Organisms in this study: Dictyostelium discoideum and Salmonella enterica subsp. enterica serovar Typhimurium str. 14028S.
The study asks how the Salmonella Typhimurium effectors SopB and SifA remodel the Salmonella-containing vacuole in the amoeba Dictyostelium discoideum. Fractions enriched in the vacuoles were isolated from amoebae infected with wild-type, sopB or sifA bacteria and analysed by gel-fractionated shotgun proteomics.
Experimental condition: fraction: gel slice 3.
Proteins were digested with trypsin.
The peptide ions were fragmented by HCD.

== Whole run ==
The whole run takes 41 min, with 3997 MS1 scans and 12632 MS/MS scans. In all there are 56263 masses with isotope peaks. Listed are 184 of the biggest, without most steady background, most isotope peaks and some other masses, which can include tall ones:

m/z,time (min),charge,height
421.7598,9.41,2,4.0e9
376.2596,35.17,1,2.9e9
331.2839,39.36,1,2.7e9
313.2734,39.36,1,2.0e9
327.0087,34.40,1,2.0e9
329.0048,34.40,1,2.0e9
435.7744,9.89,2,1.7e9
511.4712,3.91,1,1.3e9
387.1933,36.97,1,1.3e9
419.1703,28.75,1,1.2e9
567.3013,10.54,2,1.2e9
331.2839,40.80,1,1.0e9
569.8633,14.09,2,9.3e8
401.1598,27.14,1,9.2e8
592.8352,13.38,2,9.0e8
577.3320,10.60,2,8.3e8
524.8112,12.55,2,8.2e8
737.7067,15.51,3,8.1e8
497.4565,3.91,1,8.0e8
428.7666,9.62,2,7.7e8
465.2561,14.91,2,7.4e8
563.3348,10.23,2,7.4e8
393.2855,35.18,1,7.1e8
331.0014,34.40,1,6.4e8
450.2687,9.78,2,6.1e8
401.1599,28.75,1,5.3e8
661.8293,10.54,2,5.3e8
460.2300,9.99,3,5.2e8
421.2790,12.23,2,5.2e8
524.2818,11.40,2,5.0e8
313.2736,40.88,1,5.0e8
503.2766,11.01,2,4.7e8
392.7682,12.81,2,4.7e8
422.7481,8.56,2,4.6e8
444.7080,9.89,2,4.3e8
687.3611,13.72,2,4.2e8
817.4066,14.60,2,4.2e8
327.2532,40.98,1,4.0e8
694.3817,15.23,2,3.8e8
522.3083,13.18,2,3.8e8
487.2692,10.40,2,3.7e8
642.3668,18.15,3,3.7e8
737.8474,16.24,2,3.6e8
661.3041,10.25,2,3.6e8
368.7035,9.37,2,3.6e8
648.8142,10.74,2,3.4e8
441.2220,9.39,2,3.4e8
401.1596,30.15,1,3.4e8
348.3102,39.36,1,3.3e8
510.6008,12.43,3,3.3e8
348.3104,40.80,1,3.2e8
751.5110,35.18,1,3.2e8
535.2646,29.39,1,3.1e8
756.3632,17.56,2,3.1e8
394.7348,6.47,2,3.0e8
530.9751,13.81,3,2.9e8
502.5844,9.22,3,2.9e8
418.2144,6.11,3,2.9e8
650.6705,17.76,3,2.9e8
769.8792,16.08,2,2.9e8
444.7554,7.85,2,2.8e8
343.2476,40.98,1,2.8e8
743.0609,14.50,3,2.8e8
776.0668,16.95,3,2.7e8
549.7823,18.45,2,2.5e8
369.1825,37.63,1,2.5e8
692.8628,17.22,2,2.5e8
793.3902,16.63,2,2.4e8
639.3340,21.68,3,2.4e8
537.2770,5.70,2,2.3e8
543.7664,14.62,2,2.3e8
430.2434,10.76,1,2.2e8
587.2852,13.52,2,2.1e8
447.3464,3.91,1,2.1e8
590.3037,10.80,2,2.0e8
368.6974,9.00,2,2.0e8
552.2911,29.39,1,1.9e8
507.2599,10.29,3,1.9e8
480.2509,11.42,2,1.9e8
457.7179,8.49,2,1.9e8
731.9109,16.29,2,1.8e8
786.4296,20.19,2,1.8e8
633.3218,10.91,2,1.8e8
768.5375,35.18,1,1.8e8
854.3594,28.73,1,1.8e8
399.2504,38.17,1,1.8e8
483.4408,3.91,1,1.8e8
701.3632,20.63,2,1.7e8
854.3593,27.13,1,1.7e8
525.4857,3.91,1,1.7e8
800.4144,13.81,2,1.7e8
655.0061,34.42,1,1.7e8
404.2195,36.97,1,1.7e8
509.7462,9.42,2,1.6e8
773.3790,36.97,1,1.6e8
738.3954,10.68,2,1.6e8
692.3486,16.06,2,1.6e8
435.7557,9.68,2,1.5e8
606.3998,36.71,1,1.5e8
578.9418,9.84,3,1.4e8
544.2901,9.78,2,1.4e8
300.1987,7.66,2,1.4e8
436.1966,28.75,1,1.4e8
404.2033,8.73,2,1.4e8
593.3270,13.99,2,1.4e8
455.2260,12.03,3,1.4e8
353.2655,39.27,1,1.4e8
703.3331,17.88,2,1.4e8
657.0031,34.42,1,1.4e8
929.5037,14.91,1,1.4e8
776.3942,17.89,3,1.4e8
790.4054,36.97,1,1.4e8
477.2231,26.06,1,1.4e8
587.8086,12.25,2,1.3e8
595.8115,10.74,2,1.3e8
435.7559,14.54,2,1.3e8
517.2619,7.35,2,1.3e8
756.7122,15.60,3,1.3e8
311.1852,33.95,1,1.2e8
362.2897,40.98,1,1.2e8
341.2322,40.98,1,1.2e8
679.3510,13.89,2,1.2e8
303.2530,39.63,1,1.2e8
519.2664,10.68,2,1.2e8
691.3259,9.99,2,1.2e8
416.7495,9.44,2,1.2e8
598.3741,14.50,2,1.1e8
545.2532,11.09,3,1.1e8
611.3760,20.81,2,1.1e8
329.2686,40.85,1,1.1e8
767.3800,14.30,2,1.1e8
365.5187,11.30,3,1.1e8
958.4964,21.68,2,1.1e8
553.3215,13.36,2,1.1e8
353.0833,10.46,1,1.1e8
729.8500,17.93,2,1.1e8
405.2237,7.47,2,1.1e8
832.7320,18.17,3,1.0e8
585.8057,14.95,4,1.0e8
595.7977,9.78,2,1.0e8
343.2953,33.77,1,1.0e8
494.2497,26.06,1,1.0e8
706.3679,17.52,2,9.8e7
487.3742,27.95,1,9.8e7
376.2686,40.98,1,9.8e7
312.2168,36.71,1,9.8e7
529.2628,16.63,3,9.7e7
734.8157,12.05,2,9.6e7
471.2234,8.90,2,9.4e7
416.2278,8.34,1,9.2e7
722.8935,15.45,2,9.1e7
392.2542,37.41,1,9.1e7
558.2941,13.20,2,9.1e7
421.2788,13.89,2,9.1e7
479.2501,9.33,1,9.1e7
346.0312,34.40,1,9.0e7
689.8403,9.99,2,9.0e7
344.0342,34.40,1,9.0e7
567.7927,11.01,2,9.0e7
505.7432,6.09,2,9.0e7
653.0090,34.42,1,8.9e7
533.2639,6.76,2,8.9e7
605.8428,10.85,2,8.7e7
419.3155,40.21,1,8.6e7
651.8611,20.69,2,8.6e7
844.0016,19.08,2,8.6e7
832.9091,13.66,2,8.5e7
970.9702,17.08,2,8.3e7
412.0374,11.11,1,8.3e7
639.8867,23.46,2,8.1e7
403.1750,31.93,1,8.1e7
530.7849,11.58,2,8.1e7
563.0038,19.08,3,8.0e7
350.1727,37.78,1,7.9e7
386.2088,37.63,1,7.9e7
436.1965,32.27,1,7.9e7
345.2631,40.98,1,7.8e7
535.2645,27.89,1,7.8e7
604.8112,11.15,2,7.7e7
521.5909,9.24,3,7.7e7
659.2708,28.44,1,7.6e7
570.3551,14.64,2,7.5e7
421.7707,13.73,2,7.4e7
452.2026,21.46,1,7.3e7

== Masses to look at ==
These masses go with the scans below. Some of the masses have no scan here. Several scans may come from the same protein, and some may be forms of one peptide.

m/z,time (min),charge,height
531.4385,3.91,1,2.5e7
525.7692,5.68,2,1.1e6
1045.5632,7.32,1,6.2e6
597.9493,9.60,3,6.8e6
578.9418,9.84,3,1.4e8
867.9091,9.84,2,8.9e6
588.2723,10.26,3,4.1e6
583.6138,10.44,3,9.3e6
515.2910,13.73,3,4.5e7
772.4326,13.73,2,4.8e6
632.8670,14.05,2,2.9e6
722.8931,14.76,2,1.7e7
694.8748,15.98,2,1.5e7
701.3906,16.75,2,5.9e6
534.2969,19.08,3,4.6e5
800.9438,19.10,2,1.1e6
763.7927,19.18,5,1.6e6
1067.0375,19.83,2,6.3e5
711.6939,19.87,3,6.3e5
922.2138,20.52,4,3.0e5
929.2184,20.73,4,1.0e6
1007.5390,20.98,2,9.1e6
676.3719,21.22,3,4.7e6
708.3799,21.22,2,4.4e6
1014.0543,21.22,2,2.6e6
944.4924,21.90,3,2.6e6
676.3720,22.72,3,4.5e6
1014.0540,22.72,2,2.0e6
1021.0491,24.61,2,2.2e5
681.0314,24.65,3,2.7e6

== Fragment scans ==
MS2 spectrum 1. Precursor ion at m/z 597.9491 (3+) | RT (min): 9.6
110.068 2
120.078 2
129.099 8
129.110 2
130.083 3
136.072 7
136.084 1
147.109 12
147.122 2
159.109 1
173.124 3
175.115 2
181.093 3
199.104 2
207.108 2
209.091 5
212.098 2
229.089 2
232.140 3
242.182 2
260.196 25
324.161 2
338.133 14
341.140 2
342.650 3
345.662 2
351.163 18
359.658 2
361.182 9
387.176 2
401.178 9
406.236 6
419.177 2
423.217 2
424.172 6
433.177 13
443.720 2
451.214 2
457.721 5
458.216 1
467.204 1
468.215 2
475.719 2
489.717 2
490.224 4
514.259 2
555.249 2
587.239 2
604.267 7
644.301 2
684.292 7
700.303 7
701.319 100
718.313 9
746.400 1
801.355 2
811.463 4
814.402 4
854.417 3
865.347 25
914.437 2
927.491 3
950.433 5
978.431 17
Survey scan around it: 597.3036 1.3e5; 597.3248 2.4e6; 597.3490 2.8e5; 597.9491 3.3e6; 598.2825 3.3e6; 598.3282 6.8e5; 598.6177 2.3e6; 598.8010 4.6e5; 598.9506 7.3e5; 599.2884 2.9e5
Peptide matches: {"SVHGSSYM(ox)LLPNEE(cam)R": "moderate"}
Assignments:
181.093	y2²⁺
338.133	int(SSY)
342.650	y5-NH3²⁺
351.163	y5²⁺
359.658	b7²⁺
361.182	y2
424.172	b8-H2O²⁺
433.177	b8²⁺
468.215	b5
489.717	b9²⁺
490.224	y3
555.249	b6
587.239	y4-NH3
604.267	y4
684.292	y5-NH3
700.303	b7-H2O
701.319	y5
718.313	b7
801.355	b8-CH4SO
814.402	y6
865.347	b8
914.437	b9-CH4SO
927.491	y7
950.433	a9
978.431	b9

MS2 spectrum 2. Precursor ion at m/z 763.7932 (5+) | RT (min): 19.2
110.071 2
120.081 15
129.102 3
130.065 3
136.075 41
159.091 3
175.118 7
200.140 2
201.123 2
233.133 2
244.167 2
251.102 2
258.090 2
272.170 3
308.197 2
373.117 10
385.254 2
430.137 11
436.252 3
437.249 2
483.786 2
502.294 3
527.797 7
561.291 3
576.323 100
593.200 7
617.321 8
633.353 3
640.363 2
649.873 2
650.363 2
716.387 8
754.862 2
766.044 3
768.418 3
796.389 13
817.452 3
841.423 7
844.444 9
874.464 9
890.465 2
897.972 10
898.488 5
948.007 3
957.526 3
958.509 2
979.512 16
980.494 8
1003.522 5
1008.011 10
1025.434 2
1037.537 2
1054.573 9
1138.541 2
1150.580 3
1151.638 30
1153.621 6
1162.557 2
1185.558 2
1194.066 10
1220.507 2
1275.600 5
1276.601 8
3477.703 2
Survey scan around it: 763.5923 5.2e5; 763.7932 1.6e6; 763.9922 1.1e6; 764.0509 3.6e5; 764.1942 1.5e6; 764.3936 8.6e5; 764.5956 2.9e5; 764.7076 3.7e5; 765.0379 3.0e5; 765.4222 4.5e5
Peptide matches: {"KGTTTIVHKPGDLWM(ox)IYGPC(cam)DYIPPIQVDVVER isolated at M+1": "high"}
Assignments:
110.071	imm. H
136.075	imm. Y
159.091	imm. W
175.118	y1
258.090	int(PC(cam))
308.197	int(IPP)
373.117	int(PC(cam)D)
430.137	int(GPC(cam)D)
436.252	int(PPIQ)
483.786	b9²⁺
502.294	y4
527.797	y9²⁺
561.291	b15³⁺
576.323	y10²⁺
617.321	y5
716.387	y6
796.389	b21³⁺
841.423	b15²⁺
844.444	y7
897.972	b16²⁺
957.526	y8
979.512	b17²⁺
1008.011	b18²⁺
1054.573	y9
1151.638	y10
1185.558	b21-NH3²⁺
1194.066	b21²⁺
1275.600	b22²⁺

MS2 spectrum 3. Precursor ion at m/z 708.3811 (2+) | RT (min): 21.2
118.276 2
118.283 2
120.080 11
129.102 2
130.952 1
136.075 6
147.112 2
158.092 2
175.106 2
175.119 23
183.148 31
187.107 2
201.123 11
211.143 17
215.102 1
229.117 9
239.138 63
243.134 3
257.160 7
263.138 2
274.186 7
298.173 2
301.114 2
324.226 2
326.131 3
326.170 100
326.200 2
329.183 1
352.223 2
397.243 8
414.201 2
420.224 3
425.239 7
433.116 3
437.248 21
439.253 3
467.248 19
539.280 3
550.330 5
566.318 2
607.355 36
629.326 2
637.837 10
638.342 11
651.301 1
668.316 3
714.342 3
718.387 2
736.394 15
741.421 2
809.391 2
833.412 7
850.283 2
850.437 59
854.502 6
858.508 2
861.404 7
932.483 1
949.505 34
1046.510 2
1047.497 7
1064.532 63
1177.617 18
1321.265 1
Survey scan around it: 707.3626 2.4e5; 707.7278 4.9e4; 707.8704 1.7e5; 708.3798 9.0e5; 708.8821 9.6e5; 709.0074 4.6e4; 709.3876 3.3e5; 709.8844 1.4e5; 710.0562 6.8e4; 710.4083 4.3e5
Peptide matches: {"(fo)-IPLDVNEGIYVR": "high"}
Assignments:
136.075	imm. Y
158.092	y1-NH3
175.119	y1
187.107	int(DV-CO)
201.123	int(LD-CO)
211.143	a2
215.102	int(DV)
229.117	int(LD)
239.138	b2
257.160	y2-NH3
263.138	int(YV)
274.186	y2
301.114	int(NEG)
324.226	a3
326.170	int(PLD)
352.223	b3
420.224	y3-NH3
425.239	int(PLDV)
437.248	y3
439.253	a4
467.248	b4
539.280	int(PLDVN)
550.330	y4
566.318	b5
607.355	y5
629.326	y11-NH3²⁺
637.837	y11²⁺
638.342	y11²⁺ iso1
718.387	y6-H2O
736.394	y6
833.412	y7-NH3
850.437	y7
932.483	y8-NH3
949.505	y8
1047.497	y9-NH3
1064.532	y9
1177.617	y10

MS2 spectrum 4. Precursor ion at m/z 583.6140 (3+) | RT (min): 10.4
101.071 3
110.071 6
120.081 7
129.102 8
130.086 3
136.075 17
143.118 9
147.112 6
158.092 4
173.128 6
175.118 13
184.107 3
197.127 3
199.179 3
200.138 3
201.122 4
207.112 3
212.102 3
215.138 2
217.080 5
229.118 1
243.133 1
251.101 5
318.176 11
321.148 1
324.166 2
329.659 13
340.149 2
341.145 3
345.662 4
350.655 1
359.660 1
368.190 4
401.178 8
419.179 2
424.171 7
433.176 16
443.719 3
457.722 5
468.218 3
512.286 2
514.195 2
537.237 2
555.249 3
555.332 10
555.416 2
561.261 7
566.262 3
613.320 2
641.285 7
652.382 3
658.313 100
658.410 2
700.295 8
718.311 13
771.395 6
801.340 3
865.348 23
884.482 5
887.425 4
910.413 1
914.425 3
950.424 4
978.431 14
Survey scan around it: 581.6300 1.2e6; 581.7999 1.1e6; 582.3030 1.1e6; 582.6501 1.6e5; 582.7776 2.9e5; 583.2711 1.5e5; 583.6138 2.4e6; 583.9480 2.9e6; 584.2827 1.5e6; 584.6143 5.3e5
Peptide matches: {"SVHGSSYM(ox)LLPNEE(me)R": "high"}
Assignments:
110.071	imm. H
136.075	imm. Y
158.092	y1-NH3
175.118	y1
184.107	int(PN-CO)
212.102	int(PN)
251.101	int(SY)
318.176	y2
321.148	y5-NH3²⁺
324.166	b3
329.659	y5²⁺
341.145	int(PNE)
350.655	b7-H2O²⁺
359.660	b7²⁺
424.171	b8-H2O²⁺
433.176	b8²⁺
468.218	b5
537.237	b6-H2O
555.249	b6
561.261	y4
641.285	y5-NH3
658.313	y5
700.295	b7-H2O
718.311	b7
771.395	y6
865.348	b8
884.482	y7
978.431	b9

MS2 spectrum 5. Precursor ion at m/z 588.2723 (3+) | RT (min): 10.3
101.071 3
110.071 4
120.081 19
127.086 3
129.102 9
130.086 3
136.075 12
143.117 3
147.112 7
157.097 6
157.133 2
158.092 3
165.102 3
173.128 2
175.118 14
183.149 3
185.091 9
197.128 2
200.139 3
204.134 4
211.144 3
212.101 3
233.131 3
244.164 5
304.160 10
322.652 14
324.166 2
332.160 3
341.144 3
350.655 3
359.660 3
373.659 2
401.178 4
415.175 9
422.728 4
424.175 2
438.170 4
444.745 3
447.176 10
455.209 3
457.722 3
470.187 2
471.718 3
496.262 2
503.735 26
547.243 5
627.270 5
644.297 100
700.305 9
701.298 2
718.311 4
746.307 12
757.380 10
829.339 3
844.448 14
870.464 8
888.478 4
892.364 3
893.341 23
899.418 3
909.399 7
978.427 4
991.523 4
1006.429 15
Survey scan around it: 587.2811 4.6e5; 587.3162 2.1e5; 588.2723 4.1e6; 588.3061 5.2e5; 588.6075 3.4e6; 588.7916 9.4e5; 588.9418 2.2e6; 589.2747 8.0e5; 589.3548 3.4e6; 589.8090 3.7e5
Peptide matches: {"SVHGSS(fo)YM(ox)LLPNEER": "very low", "SVHGS(fo)SYM(ox)LLPNEER": "very low", "(fo)-SVHGSSYM(ox)LLPNEER": "very low"}
Assignments (first sequence):
110.071	imm. H
136.075	imm. Y
158.092	y1-NH3
175.118	y1
183.149	int(LP-CO)
211.144	int(LP)
212.101	int(PN)
304.160	y2
322.652	y5²⁺
324.166	b3
341.144	int(PNE)
373.659	b7²⁺
438.170	b8-H2O²⁺
447.176	b8²⁺
470.187	int(PNEE)
547.243	y4
627.270	y5-NH3
644.297	y5
718.311	a7
746.307	b7
757.380	y6
829.339	b8-CH4SO
870.464	y7
893.341	b8
978.427	a9
1006.429	b9

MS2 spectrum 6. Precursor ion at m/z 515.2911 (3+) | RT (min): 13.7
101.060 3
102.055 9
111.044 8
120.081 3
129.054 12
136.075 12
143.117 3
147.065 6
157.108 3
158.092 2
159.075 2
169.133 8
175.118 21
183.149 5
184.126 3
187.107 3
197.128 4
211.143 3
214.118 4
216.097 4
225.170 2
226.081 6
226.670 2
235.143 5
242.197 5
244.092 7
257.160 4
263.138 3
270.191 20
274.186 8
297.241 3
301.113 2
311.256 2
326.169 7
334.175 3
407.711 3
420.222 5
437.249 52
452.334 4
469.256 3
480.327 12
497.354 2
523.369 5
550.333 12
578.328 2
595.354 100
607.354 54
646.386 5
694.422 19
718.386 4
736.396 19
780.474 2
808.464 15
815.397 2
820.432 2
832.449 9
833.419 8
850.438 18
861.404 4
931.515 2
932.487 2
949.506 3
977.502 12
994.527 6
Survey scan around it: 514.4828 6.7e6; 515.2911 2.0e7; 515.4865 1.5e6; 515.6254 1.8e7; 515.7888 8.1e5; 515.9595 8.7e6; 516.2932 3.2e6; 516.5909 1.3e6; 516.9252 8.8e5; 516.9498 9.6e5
Relative to scan 3, this peptide measures about 128.10 Da heavier. Recurring here: that scan's y1, y2, y3, y4, y5, y6, y7 and y8. Moved by the same mass: that scan's b3 to 480.327 (b4 here), b4 to 595.354 (b5 here), b5 to 694.422 (b6 here).
Peptide matches: {"RIPLDVNEGIYVR": "very high"}
Assignments:
102.055	imm. E
136.075	imm. Y
157.108	y1-H2O
158.092	y1-NH3
175.118	y1
183.149	int(IP-CO)
184.126	b3²⁺
211.143	int(IP)
214.118	int(VN)
216.097	int(NE-CO)
226.081	int(NE-H2O)
235.143	int(YV-CO)
242.197	a2
244.092	int(NE)
257.160	y2-NH3
263.138	int(YV)
270.191	b2
274.186	y2
301.113	int(NEG)
326.169	int(PLD)
334.175	int(GIY)
420.222	y3-NH3
437.249	y3
452.334	a4
469.256	b8²⁺
480.327	b4
550.333	y4
578.328	b5-NH3
595.354	b5
607.354	y5
694.422	b6
718.386	y6-H2O
736.396	y6
780.474	a7
808.464	b7
833.419	y7-NH3
850.438	y7
932.487	y8-NH3
949.506	y8
977.502	b9-NH3
994.527	b9

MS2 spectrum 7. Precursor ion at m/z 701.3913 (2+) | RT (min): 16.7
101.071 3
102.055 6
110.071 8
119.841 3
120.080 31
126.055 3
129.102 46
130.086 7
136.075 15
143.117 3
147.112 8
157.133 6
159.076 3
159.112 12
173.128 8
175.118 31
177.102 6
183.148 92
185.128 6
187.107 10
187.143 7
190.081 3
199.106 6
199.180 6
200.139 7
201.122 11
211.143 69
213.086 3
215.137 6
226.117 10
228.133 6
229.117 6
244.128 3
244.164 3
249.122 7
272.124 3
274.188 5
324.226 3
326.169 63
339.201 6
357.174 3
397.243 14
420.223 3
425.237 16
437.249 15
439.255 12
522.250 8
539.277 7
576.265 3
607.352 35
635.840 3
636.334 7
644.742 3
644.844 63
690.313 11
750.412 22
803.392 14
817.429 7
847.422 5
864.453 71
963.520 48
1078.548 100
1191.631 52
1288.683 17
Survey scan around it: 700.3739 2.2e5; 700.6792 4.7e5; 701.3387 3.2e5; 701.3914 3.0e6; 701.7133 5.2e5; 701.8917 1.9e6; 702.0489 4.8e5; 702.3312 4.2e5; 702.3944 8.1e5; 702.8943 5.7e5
Relative to scan 3, the neutral mass is about 13.98 Da lighter. Recurring here: that scan's y1, y2, y3 and y5.
Peptide matches: {"IPLDVNE(me)GIYVR": "high"}
Assignments:
136.075	imm. Y
175.118	y1
183.148	a2
201.122	int(LD-CO)
211.143	b2
229.117	int(LD)
274.188	y2
324.226	b3
326.169	int(PLD)
357.174	int(VNE(me))
420.223	y3-NH3
425.237	int(PLDV)
437.249	y3
439.255	b4
539.277	int(PLDVN)
607.352	y5
635.840	y11-H2O²⁺
636.334	y11-NH3²⁺
644.844	y11²⁺
750.412	y6
847.422	y7-NH3
864.453	y7
963.520	y8
1078.548	y9
1191.631	y10
1288.683	y11

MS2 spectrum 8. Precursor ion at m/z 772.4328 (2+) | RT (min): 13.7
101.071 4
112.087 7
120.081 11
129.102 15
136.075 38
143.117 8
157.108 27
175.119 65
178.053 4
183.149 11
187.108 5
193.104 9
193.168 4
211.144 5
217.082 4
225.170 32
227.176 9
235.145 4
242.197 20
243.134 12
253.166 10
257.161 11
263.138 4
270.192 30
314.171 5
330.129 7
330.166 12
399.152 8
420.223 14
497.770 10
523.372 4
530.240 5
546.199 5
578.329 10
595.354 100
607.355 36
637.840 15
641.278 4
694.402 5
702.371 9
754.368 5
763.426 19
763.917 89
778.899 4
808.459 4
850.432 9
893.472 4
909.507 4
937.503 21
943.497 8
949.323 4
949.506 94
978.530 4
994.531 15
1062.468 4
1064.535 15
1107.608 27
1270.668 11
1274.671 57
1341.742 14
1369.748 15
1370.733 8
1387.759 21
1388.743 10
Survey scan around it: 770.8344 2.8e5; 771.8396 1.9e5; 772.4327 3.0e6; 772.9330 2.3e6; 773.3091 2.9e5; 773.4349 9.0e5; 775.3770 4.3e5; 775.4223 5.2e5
Same neutral mass as scan 6, at another charge and at about the same time. Recurring here: scan 6's b2, b5, b7, b9, y1, y5, y7 and y8.
Peptide matches: {"RIPLDVNEGIYVR": "very high"}
Assignments:
112.087	imm. R-NH3
136.075	imm. Y
157.108	y1-H2O
175.119	y1
183.149	int(IP-CO)
211.144	int(IP)
235.145	int(YV-CO)
242.197	a2
253.166	b2-NH3
257.161	y2-NH3
263.138	int(YV)
270.192	b2
420.223	y3-NH3
497.770	b9²⁺
578.329	b5-NH3
595.354	b5
607.355	y5
637.840	y11²⁺
763.426	p-H2O²⁺
763.917	p-NH3²⁺
808.459	b7
850.432	y7
909.507	a8
937.503	b8
949.506	y8
994.531	b9
1064.535	y9
1107.608	b10
1270.668	b11
1274.671	y11
1341.742	a12
1369.748	b12
1370.733	y12-NH3
1387.759	y12

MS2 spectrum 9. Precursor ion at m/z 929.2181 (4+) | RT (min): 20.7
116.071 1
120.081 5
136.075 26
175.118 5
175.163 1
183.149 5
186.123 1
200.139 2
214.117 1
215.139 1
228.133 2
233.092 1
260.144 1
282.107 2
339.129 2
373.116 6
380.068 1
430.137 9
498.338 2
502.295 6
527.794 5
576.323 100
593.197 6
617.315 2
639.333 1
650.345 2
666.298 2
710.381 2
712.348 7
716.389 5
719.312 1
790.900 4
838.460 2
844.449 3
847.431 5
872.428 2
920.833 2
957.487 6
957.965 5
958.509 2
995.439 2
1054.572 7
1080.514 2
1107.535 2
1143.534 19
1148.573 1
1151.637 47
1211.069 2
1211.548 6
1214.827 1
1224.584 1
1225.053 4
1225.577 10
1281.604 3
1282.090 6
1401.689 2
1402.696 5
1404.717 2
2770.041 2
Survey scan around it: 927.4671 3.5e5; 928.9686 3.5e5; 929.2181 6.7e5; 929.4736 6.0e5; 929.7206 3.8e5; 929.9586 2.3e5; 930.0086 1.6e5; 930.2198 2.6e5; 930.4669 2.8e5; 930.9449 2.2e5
Peptide matches: none found

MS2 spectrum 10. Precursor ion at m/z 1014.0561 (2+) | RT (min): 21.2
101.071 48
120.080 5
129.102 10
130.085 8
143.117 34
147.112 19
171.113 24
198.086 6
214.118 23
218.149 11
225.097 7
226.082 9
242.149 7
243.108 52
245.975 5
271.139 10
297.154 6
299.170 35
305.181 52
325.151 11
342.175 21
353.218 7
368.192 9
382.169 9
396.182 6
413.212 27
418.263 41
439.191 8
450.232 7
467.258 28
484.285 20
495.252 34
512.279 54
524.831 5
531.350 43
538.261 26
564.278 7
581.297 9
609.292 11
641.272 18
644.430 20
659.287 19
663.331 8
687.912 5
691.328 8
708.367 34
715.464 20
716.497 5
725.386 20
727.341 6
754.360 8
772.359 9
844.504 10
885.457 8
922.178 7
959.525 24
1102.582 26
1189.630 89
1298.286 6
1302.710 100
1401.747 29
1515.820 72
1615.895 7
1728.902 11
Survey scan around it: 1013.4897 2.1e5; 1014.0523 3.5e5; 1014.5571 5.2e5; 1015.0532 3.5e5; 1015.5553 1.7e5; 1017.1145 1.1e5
Peptide matches: {"GIQNVNVLSE(me)DEALLLSAK": "high"}
Assignments:
101.071	imm. Q
129.102	y1-H2O
130.085	y1-NH3
143.117	a2
147.112	y1
171.113	b2
214.118	int(NV)
218.149	y2
242.149	int(IQ)
243.108	int(QN)
299.170	b3
305.181	y3
342.175	int(QNV)
396.182	b4-NH3
413.212	b4
418.263	y4
484.285	a5
495.252	b5-NH3
512.279	b5
531.350	y5
609.292	b6-NH3
644.430	y6
708.367	b7-NH3
715.464	y7
725.386	b7
844.504	y8
959.525	y9
1102.582	y10
1189.630	y11
1302.710	y12
1515.820	y14
1728.902	y16

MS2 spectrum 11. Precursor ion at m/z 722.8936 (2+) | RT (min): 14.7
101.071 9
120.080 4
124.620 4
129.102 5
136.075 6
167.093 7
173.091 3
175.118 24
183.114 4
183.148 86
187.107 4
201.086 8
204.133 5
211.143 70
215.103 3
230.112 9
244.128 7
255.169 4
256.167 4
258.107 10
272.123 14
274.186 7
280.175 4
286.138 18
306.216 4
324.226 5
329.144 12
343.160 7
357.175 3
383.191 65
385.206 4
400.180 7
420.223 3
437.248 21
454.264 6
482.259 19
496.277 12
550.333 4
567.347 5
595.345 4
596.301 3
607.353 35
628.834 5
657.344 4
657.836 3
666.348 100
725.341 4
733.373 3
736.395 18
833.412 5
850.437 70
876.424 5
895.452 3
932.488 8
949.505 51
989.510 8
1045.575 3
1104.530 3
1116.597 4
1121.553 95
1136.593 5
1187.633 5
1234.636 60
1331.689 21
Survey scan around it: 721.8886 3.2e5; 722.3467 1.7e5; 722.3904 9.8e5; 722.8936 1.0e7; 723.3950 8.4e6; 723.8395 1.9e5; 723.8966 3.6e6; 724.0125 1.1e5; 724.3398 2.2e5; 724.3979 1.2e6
Compared with scan 3, the neutral mass is about 29.03 Da heavier. Recurring here: scan 3's y1, y2, y3, y4, y5, y6, y7 and y8. Shifted by that mass: scan 3's b4 to 496.277, b5 to 595.345.
Peptide matches: {"IPLD(cam)VNEGIYVR": "high"}
Assignments:
136.075	imm. Y
175.118	y1
183.148	a2
211.143	b2
244.128	int(D(cam)V-CO)
272.123	int(D(cam)V)
274.186	y2
286.138	int(LD(cam))
306.216	b3-H2O
324.226	b3
343.160	int(VNE)
383.191	int(PLD(cam))
385.206	int(LD(cam)V)
400.180	int(VNEG)
420.223	y3-NH3
437.248	y3
482.259	int(PLD(cam)V)
496.277	b4
550.333	y4
567.347	a5
595.345	b5
596.301	int(PLD(cam)VN)
607.353	y5
657.344	y11-H2O²⁺
657.836	y11-NH3²⁺
666.348	y11²⁺
725.341	int(PLD(cam)VNE)
736.395	y6
833.412	y7-NH3
850.437	y7
895.452	b8
949.505	y8
1104.530	y9-NH3
1121.553	y9
1234.636	y10
1331.689	y11

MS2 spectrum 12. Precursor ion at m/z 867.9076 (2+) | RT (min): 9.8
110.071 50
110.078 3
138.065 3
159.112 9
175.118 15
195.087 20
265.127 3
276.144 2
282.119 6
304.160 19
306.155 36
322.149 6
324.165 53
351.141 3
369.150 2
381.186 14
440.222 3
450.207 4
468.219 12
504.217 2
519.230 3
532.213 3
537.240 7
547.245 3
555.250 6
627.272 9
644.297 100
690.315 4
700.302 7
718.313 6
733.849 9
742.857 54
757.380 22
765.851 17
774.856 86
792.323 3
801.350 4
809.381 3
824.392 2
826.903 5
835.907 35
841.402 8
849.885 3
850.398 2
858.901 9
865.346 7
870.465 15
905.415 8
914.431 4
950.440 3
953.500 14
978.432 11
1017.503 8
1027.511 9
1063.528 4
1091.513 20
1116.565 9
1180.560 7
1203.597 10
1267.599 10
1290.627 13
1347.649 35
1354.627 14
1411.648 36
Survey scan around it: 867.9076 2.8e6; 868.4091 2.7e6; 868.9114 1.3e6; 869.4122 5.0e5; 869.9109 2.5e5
Against scan 4, the neutral mass is about 14.02 Da lighter. Recurring here: that scan's b3, b5, b6, b7, b8, b9 and y1. Moved by the same mass: scan 4's y2 to 304.160, y4 to 547.245, y5 to 644.297, y6 to 757.380, y7 to 870.465.
Peptide matches: {"SVHGSSYM(ox)LLPNEER": "very high"}
Assignments:
110.071	imm. H
159.112	a2
175.118	y1
195.087	int(HG)
282.119	int(HGS)
304.160	y2
306.155	b3-H2O
324.165	b3
369.150	int(HGSS)
381.186	b4
440.222	a5
450.207	b5-H2O
468.219	b5
537.240	b6-H2O
547.245	y4
555.250	b6
627.272	y5-NH3
644.297	y5
690.315	a7
700.302	b7-H2O
718.313	b7
742.857	y13-CH4SO²⁺
757.380	y6
765.851	y13-H2O²⁺
774.856	y13²⁺
801.350	b8-CH4SO
824.392	y14²⁺
835.907	p-CH4SO²⁺
858.901	p-H2O²⁺
865.346	b8
870.465	y7
914.431	b9-CH4SO
950.440	a9
953.500	y8-CH4SO
978.432	b9
1017.503	y8
1027.511	b10-CH4SO
1091.513	b10
1116.565	y9-CH4SO
1180.560	y9
1203.597	y10-CH4SO
1267.599	y10
1290.627	y11-CH4SO
1347.649	y12-CH4SO
1354.627	y11
1411.648	y12

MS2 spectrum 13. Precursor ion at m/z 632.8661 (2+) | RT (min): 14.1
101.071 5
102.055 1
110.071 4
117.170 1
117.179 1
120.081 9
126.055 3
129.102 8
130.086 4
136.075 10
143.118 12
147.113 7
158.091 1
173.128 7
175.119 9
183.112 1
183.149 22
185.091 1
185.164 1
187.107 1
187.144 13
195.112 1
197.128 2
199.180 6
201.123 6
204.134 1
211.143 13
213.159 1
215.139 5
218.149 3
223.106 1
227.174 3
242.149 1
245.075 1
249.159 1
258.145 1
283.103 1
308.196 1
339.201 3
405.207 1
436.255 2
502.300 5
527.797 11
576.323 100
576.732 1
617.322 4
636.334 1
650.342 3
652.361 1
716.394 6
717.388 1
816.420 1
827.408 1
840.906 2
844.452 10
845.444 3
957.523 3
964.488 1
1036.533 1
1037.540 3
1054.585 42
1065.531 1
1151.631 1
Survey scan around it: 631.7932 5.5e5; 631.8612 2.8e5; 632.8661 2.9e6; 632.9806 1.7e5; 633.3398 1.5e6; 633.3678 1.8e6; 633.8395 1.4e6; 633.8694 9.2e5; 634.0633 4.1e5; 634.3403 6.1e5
Peptide matches: {"IPPIQVDVVER": "very high"}
Assignments:
101.071	imm. Q
102.055	imm. E
158.091	y1-NH3
175.119	y1
183.149	a2
195.112	int(PP)
211.143	b2
242.149	int(IQ)
308.196	b3
339.201	int(PIQ)
436.255	int(PPIQ)
502.300	y4
527.797	y9²⁺
576.323	y10²⁺
617.322	y5
652.361	int(PIQVDV)
716.394	y6
844.452	y7
957.523	y8
1054.585	y9
1151.631	y10

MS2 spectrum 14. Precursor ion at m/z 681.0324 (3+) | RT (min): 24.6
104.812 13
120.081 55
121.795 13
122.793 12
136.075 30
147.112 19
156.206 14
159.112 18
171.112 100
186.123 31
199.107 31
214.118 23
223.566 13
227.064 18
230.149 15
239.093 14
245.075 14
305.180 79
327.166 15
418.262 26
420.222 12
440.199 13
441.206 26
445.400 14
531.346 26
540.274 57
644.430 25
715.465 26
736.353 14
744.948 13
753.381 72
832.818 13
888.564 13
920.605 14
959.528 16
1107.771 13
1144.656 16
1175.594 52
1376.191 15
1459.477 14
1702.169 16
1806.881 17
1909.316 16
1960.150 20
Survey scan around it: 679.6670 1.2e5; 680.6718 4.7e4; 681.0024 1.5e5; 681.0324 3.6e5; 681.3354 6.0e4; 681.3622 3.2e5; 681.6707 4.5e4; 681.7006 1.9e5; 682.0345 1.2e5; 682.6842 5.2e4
Compared with scan 10, the neutral mass is about 13.98 Da heavier. Shared peaks include scan 10's y1, y3, y4, y5, y6, y7 and y9.
Peptide matches: {"(fo)-GIQNVNVLSEDEALLLSAK": "high"}
Assignments:
147.112	y1
171.112	a2
186.123	int(NV-CO)
199.107	b2
214.118	int(NV)
227.064	int(ED-H2O)
245.075	int(ED)
305.180	y3
327.166	b3
418.262	y4
441.206	b4
531.346	y5
540.274	b5
644.430	y6
715.465	y7
736.353	b7-NH3
753.381	b7
959.528	y9
1175.594	y11
1806.881	b17-NH3

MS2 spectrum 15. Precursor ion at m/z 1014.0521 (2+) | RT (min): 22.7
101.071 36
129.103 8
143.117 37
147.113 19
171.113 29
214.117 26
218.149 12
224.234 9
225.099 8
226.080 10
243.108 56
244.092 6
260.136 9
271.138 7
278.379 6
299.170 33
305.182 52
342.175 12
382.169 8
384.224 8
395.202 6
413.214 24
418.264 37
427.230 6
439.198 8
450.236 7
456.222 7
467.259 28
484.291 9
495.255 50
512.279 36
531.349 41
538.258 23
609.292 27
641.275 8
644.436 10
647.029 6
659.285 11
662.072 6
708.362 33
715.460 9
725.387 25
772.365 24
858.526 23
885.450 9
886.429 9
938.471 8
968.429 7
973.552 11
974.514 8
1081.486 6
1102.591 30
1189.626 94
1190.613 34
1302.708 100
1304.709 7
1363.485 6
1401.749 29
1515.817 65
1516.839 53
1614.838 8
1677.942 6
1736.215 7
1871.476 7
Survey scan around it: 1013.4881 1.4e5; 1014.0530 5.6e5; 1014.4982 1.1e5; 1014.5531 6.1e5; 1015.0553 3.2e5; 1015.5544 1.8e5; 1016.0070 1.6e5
The same precursor as scan 10. A modification may sit on another residue here, which would move the fragments between the two sites. Shared peaks include that scan's y4, y5, y6, y7, y10, y11, y12 and y14.
Peptide matches: {"GIQNVNVLSEDE(me)ALLLSAK": "high"}
Assignments:
101.071	imm. Q
129.103	y1-H2O
143.117	a2
147.113	y1
171.113	b2
214.117	int(NV)
218.149	y2
243.108	int(QN)
299.170	b3
305.182	y3
342.175	int(QNV)
395.202	b4-H2O
413.214	b4
418.264	y4
427.230	int(NVNV)
456.222	int(QNVN)
495.255	b5-NH3
512.279	b5
531.349	y5
609.292	b6-NH3
644.436	y6
708.362	b7-NH3
715.460	y7
725.387	b7
858.526	y8
973.552	y9
1102.591	y10
1189.626	y11
1302.708	y12
1515.817	y14

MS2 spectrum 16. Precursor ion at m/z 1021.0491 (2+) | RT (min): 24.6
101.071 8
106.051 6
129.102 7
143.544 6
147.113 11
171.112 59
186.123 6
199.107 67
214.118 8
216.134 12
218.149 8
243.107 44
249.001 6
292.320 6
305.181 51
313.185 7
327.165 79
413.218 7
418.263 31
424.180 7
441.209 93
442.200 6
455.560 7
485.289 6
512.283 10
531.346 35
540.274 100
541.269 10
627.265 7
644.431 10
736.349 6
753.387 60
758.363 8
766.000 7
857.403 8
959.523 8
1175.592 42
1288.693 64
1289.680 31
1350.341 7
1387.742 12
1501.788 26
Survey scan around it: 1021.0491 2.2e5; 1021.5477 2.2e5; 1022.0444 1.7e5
Same neutral mass as scan 14, in a different charge state and at about the same time. Recurring here: scan 14's b7, y1, y3, y4, y5, y6, y9 and y11.
Peptide matches: {"(fo)-GIQNVNVLSEDEALLLSAK": "high"}
Assignments:
101.071	imm. Q
129.102	y1-H2O
147.113	y1
171.112	a2
186.123	int(NV-CO)
199.107	b2
214.118	int(NV)
218.149	y2
243.107	int(QN)
305.181	y3
313.185	int(VNV)
327.165	b3
418.263	y4
424.180	b4-NH3
441.209	b4
512.283	a5
531.346	y5
540.274	b5
644.431	y6
736.349	b7-NH3
753.387	b7
959.523	y9
1175.592	y11
1288.693	y12
1387.742	y13
1501.788	y14

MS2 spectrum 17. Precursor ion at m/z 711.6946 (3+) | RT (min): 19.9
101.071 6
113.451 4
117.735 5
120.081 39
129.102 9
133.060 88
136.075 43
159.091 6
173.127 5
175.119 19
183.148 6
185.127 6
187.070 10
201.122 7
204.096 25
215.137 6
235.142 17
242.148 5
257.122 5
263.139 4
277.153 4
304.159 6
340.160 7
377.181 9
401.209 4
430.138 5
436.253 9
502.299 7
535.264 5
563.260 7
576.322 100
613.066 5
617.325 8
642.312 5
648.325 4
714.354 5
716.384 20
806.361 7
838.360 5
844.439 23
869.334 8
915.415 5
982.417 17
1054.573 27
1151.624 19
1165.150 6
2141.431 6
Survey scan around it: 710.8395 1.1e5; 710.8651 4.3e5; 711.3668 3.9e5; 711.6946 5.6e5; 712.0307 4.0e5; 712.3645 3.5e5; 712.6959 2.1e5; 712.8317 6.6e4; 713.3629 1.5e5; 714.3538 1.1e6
Relative to scan 13, the neutral mass is about 868.34 Da heavier. Recurring here: that scan's y1, y4, y5, y6, y7, y9, y10 and y10²⁺.
Peptide matches: {"IYGPC(cam)DYIPPIQVDVVER": "very high"}
Assignments:
101.071	imm. Q
136.075	imm. Y
175.119	y1
242.148	int(IQ)
277.153	b2
304.159	y2
430.138	int(GPC(cam)D)
436.253	int(PPIQ)
502.299	y4
576.322	y10²⁺
617.325	y5
716.384	y6
844.439	y7
869.334	b7
982.417	b8
1054.573	y9
1151.624	y10

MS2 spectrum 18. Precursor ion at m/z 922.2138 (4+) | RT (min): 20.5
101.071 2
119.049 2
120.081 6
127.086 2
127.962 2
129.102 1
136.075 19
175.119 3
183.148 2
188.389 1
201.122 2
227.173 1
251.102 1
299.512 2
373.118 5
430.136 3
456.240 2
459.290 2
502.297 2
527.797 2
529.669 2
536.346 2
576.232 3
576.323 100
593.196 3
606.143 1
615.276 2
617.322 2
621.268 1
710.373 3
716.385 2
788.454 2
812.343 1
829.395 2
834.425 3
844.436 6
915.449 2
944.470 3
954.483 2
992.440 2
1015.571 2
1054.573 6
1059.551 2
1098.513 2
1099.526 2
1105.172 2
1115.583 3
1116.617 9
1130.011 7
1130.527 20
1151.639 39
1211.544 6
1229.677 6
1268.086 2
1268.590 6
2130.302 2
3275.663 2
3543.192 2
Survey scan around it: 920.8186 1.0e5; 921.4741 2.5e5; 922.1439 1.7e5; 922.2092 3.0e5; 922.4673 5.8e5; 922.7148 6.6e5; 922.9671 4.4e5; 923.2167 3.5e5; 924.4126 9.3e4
Compared with scan 17, the neutral mass is about 1552.76 Da heavier. Shared peaks include scan 17's y1, y4, y5, y6, y7, y9, y10 and y10²⁺.
Peptide matches: {"GTTTIVHKPGDLWM(ox)IYGPC(cam)DYIPPIQVDVVER": "high"}
Assignments:
101.071	imm. Q
136.075	imm. Y
175.119	y1
430.136	int(GPC(cam)D)
456.240	b5-H2O
502.297	y4
527.797	y9²⁺
576.323	y10²⁺
617.322	y5
710.373	b7
716.385	y6
844.436	y7
915.449	b16²⁺
1054.573	y9
1130.011	b20²⁺
1151.639	y10
1211.544	b21²⁺
1268.086	b22²⁺
1268.590	b22²⁺ iso1

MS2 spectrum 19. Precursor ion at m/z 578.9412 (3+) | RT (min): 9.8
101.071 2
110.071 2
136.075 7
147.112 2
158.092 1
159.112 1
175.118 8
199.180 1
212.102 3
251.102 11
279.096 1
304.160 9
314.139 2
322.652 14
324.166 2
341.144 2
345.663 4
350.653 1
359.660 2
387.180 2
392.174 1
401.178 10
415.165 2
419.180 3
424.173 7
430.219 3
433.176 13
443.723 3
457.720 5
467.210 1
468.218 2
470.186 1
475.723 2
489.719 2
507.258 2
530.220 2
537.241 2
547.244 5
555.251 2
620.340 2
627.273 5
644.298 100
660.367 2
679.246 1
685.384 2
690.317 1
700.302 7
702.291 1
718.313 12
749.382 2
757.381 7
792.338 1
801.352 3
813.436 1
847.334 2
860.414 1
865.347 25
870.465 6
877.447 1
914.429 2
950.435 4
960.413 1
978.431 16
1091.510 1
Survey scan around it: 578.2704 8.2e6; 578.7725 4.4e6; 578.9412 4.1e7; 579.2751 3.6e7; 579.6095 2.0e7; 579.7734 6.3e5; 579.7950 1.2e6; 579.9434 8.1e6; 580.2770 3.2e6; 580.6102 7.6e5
Same neutral mass as scan 12, in a different charge state and at about the same time. Shared peaks include scan 12's b9, b10, y1, y2, y4, y5, y6 and y7.
Peptide matches: {"SVHGSSYM(ox)LLPNEER": "very high"}
Assignments:
110.071	imm. H
136.075	imm. Y
158.092	y1-NH3
159.112	a2
175.118	y1
212.102	int(PN)
251.102	int(SY)
304.160	y2
314.139	y5-NH3²⁺
322.652	y5²⁺
324.166	b3
341.144	int(PNE)
350.653	b7-H2O²⁺
359.660	b7²⁺
424.173	b8-H2O²⁺
433.176	b8²⁺
468.218	b5
470.186	int(PNEE)
489.719	b9²⁺
530.220	y4-NH3
537.241	b6-H2O
547.244	y4
555.251	b6
627.273	y5-NH3
644.298	y5
690.317	a7
700.302	b7-H2O
718.313	b7
757.381	y6
801.352	b8-CH4SO
847.334	b8-H2O
865.347	b8
870.465	y7
914.429	b9-CH4SO
950.435	a9
960.413	b9-H2O
978.431	b9
1091.510	b10
Apparently also in the isolation window: DYQELM(ox)NVK/2 at m/z 578.27, with y1 147.112, b2 279.096, y4 507.258, y5 620.340, y6 749.382, y7 877.447

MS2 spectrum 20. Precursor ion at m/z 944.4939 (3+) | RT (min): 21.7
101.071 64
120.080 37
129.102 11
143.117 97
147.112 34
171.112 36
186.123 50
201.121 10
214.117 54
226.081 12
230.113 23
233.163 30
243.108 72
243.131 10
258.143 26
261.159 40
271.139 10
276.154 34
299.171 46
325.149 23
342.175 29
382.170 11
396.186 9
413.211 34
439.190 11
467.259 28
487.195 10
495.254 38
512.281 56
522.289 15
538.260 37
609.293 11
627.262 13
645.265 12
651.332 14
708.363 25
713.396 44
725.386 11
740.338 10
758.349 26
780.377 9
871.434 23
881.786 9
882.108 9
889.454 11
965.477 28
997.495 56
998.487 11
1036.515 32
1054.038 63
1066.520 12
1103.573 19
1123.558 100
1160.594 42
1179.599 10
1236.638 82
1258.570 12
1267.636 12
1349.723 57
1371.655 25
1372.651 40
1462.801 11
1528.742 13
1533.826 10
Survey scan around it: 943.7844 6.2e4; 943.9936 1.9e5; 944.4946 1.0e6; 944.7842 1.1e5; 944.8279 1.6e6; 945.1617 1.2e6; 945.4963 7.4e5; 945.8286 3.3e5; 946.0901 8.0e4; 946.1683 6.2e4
Compared with scan 10, the neutral mass is about 804.36 Da heavier. The peaks in common include scan 10's b2, b3, b4, b5, b7 and y1.
Peptide matches: {"GIQNVNVLSEDEALLLSAK(cam)EEFVEK": "low", "GIQNVNVLSEDEALLLSAKE(cam)EFVEK": "very low"}
Assignments (first sequence):
101.071	imm. Q
120.080	imm. F
129.102	y1-H2O
143.117	a2
147.112	y1
171.112	b2
186.123	int(NV-CO)
201.121	int(LS)
214.117	int(NV)
243.108	int(QN)
258.143	y2-H2O
276.154	y2
299.171	b3
342.175	int(QNV)
396.186	b4-NH3
413.211	b4
495.254	b5-NH3
512.281	b5
522.289	y4
609.293	b6-NH3
651.332	y5
708.363	b7-NH3
725.386	b7
780.377	y6
889.454	y15²⁺
965.477	y7
997.495	y17²⁺
1036.515	y8
1054.038	y18²⁺
1103.573	y19²⁺
1123.558	y9
1160.594	y20²⁺
1236.638	y10
1349.723	y11
1462.801	y12
1533.826	y13

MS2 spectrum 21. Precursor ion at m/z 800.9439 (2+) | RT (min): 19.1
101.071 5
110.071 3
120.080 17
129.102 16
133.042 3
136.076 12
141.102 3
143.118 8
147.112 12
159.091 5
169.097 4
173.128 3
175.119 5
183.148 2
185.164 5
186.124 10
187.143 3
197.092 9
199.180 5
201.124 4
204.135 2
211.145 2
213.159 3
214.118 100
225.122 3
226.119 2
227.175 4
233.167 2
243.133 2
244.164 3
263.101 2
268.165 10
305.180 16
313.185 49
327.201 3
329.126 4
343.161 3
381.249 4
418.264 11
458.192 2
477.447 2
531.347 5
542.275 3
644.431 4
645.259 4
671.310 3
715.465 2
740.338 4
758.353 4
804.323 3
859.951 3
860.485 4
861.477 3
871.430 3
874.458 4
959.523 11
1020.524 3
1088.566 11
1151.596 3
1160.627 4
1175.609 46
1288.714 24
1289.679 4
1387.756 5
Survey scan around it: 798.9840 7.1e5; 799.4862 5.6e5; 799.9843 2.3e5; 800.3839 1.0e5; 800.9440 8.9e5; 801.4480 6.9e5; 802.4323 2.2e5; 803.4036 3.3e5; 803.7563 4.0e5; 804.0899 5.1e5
Against scan 15, the neutral mass is about 426.22 Da lighter. Shared peaks include that scan's y1, y3, y4, y5, y6 and y7.
Peptide matches: {"VNVLSEDEALLLSAK": "very high"}
Assignments:
129.102	y1-H2O
147.112	y1
185.164	int(VL-CO)
186.124	a2
197.092	b2-NH3
199.180	int(LL-CO)
201.124	y2-NH3
213.159	int(VL)
214.118	b2
227.175	int(LL)
305.180	y3
313.185	b3
327.201	int(NVL)
418.264	y4
531.347	y5
644.431	y6
715.465	y7
740.338	b7-NH3
1088.566	y10
1175.609	y11
1387.756	y13

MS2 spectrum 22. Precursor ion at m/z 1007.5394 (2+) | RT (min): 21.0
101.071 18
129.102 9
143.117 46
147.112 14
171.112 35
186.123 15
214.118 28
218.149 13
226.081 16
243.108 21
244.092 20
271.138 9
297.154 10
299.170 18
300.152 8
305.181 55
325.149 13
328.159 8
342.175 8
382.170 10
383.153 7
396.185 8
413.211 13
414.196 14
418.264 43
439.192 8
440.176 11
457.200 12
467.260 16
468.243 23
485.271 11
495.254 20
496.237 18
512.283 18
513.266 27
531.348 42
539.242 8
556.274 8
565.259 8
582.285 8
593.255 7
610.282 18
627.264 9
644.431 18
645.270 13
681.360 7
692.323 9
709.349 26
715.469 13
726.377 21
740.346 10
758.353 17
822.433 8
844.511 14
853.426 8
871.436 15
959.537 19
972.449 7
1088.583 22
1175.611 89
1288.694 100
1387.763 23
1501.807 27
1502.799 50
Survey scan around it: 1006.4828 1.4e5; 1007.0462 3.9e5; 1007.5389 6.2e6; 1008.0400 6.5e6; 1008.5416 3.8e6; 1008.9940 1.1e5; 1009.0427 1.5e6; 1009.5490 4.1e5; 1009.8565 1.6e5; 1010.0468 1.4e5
Against scan 15, this peptide measures about 13.03 Da lighter. Recurring here: scan 15's b2, y1, y2, y3, y4, y5, y6 and y7.
Peptide matches: {"GIQ(deam)NVNVLSEDEALLLSAK": "low", "GIQN(deam)VNVLSEDEALLLSAK": "low"}
Assignments (first sequence):
129.102	y1-H2O
143.117	a2
147.112	y1
171.112	b2
186.123	int(NV-CO)
214.118	int(NV)
218.149	y2
244.092	int(Q(deam)N)
300.152	b3
305.181	y3
328.159	int(NVN)
396.185	b4-H2O
414.196	b4
418.264	y4
457.200	int(Q(deam)NVN)
485.271	a5
495.254	b5-H2O
496.237	b5-NH3
513.266	b5
531.348	y5
610.282	b6-NH3
644.431	y6
709.349	b7-NH3
715.469	y7
726.377	b7
822.433	b8-NH3
844.511	y8
959.537	y9
1088.583	y10
1175.611	y11
1288.694	y12
1387.763	y13
1501.807	y14

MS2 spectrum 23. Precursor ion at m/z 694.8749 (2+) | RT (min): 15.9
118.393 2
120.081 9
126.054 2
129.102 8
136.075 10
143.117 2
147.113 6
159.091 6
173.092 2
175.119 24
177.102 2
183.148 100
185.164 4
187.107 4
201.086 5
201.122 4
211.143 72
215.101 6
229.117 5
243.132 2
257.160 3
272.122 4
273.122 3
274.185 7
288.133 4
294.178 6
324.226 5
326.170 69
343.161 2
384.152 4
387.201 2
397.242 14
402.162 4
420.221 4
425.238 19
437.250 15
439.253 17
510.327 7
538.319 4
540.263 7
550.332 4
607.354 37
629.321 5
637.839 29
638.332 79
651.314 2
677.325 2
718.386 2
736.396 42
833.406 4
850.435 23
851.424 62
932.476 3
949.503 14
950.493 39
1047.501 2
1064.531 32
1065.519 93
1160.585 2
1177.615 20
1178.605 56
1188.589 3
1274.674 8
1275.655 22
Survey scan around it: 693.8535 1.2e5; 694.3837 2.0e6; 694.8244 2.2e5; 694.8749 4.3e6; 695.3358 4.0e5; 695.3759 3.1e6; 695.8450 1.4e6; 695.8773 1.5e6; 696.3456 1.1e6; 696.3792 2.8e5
Against scan 11, the neutral mass is about 56.04 Da lighter. Recurring here: that scan's b2, b3, y1, y2, y3, y4, y5 and y6. Shifted by that mass, divided by the ion's charge: that scan's y9 to 1065.519, y10 to 1178.605, y11 to 1275.655, y11²⁺ to 638.332.
Peptide matches: {"IPLDVN(deam)EGIYVR": "very high"}
Assignments:
136.075	imm. Y
175.119	y1
183.148	a2
187.107	int(DV-CO)
201.122	int(LD-CO)
211.143	b2
215.101	int(DV)
229.117	int(LD)
257.160	y2-NH3
274.185	y2
324.226	b3
326.170	int(PLD)
420.221	y3-NH3
425.238	int(PLDV)
437.250	y3
439.253	b4
510.327	a5
538.319	b5
540.263	int(PLDVN(deam))
550.332	y4
607.354	y5
629.321	y11-H2O²⁺
638.332	y11²⁺
718.386	y6-H2O
736.396	y6
833.406	y7-H2O
851.424	y7
932.476	y8-H2O
950.493	y8
1047.501	y9-H2O
1065.519	y9
1160.585	y10-H2O
1178.605	y10
1275.655	y11

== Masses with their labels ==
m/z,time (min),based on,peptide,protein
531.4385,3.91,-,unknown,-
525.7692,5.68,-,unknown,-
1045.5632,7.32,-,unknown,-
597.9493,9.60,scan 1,SVHGSSYM(ox)LLPNEE(cam)R (uncertain),"mvpB, if the peptide is right"
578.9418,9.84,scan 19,SVHGSSYM(ox)LLPNEER,mvpB
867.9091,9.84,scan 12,SVHGSSYM(ox)LLPNEER,mvpB
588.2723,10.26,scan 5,SVHGSS(fo)YM(ox)LLPNEER (site uncertain),mvpB
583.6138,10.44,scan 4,SVHGSSYM(ox)LLPNEE(me)R,mvpB
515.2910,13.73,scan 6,RIPLDVNEGIYVR,mvpB
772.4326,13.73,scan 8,RIPLDVNEGIYVR,mvpB
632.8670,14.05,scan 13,IPPIQVDVVER,mvpB
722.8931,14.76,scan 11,IPLD(cam)VNEGIYVR,mvpB
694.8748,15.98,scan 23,IPLDVN(deam)EGIYVR,mvpB
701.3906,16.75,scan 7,IPLDVNE(me)GIYVR,mvpB
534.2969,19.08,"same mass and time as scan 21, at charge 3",VNVLSEDEALLLSAK,mvpB
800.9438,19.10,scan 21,VNVLSEDEALLLSAK,mvpB
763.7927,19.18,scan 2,KGTTTIVHKPGDLWM(ox)IYGPC(cam)DYIPPIQVDVVER isolated at M+1,mvpB
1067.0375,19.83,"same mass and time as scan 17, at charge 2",IYGPC(cam)DYIPPIQVDVVER,mvpB
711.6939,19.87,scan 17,IYGPC(cam)DYIPPIQVDVVER,mvpB
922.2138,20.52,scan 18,GTTTIVHKPGDLWM(ox)IYGPC(cam)DYIPPIQVDVVER,mvpB
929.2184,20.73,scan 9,unknown,-
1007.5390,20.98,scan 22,GIQ(deam)NVNVLSEDEALLLSAK (site uncertain),mvpB
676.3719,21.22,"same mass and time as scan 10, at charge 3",GIQNVNVLSE(me)DEALLLSAK,mvpB
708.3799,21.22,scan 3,(fo)-IPLDVNEGIYVR,mvpB
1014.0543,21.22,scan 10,GIQNVNVLSE(me)DEALLLSAK,mvpB
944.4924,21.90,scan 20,GIQNVNVLSEDEALLLSAK(cam)EEFVEK (site uncertain),mvpB
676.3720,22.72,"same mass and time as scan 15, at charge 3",GIQNVNVLSEDE(me)ALLLSAK,mvpB
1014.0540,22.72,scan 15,GIQNVNVLSEDE(me)ALLLSAK,mvpB
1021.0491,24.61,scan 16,(fo)-GIQNVNVLSEDEALLLSAK,mvpB
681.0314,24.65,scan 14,(fo)-GIQNVNVLSEDEALLLSAK,mvpB

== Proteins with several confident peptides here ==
- Scans 2, 3, 4, 5, 6, 7, 8, 10, 11, 12, 13, 14, 15, 16, 17, 18, 19, 20, 21, 22 and 23: 10 peptides of Major vault protein beta (mvpB, P54659). These scans cover residues 328-385, 388-400 and 409-423 of its 846 residues. Scan 1 may belong here too.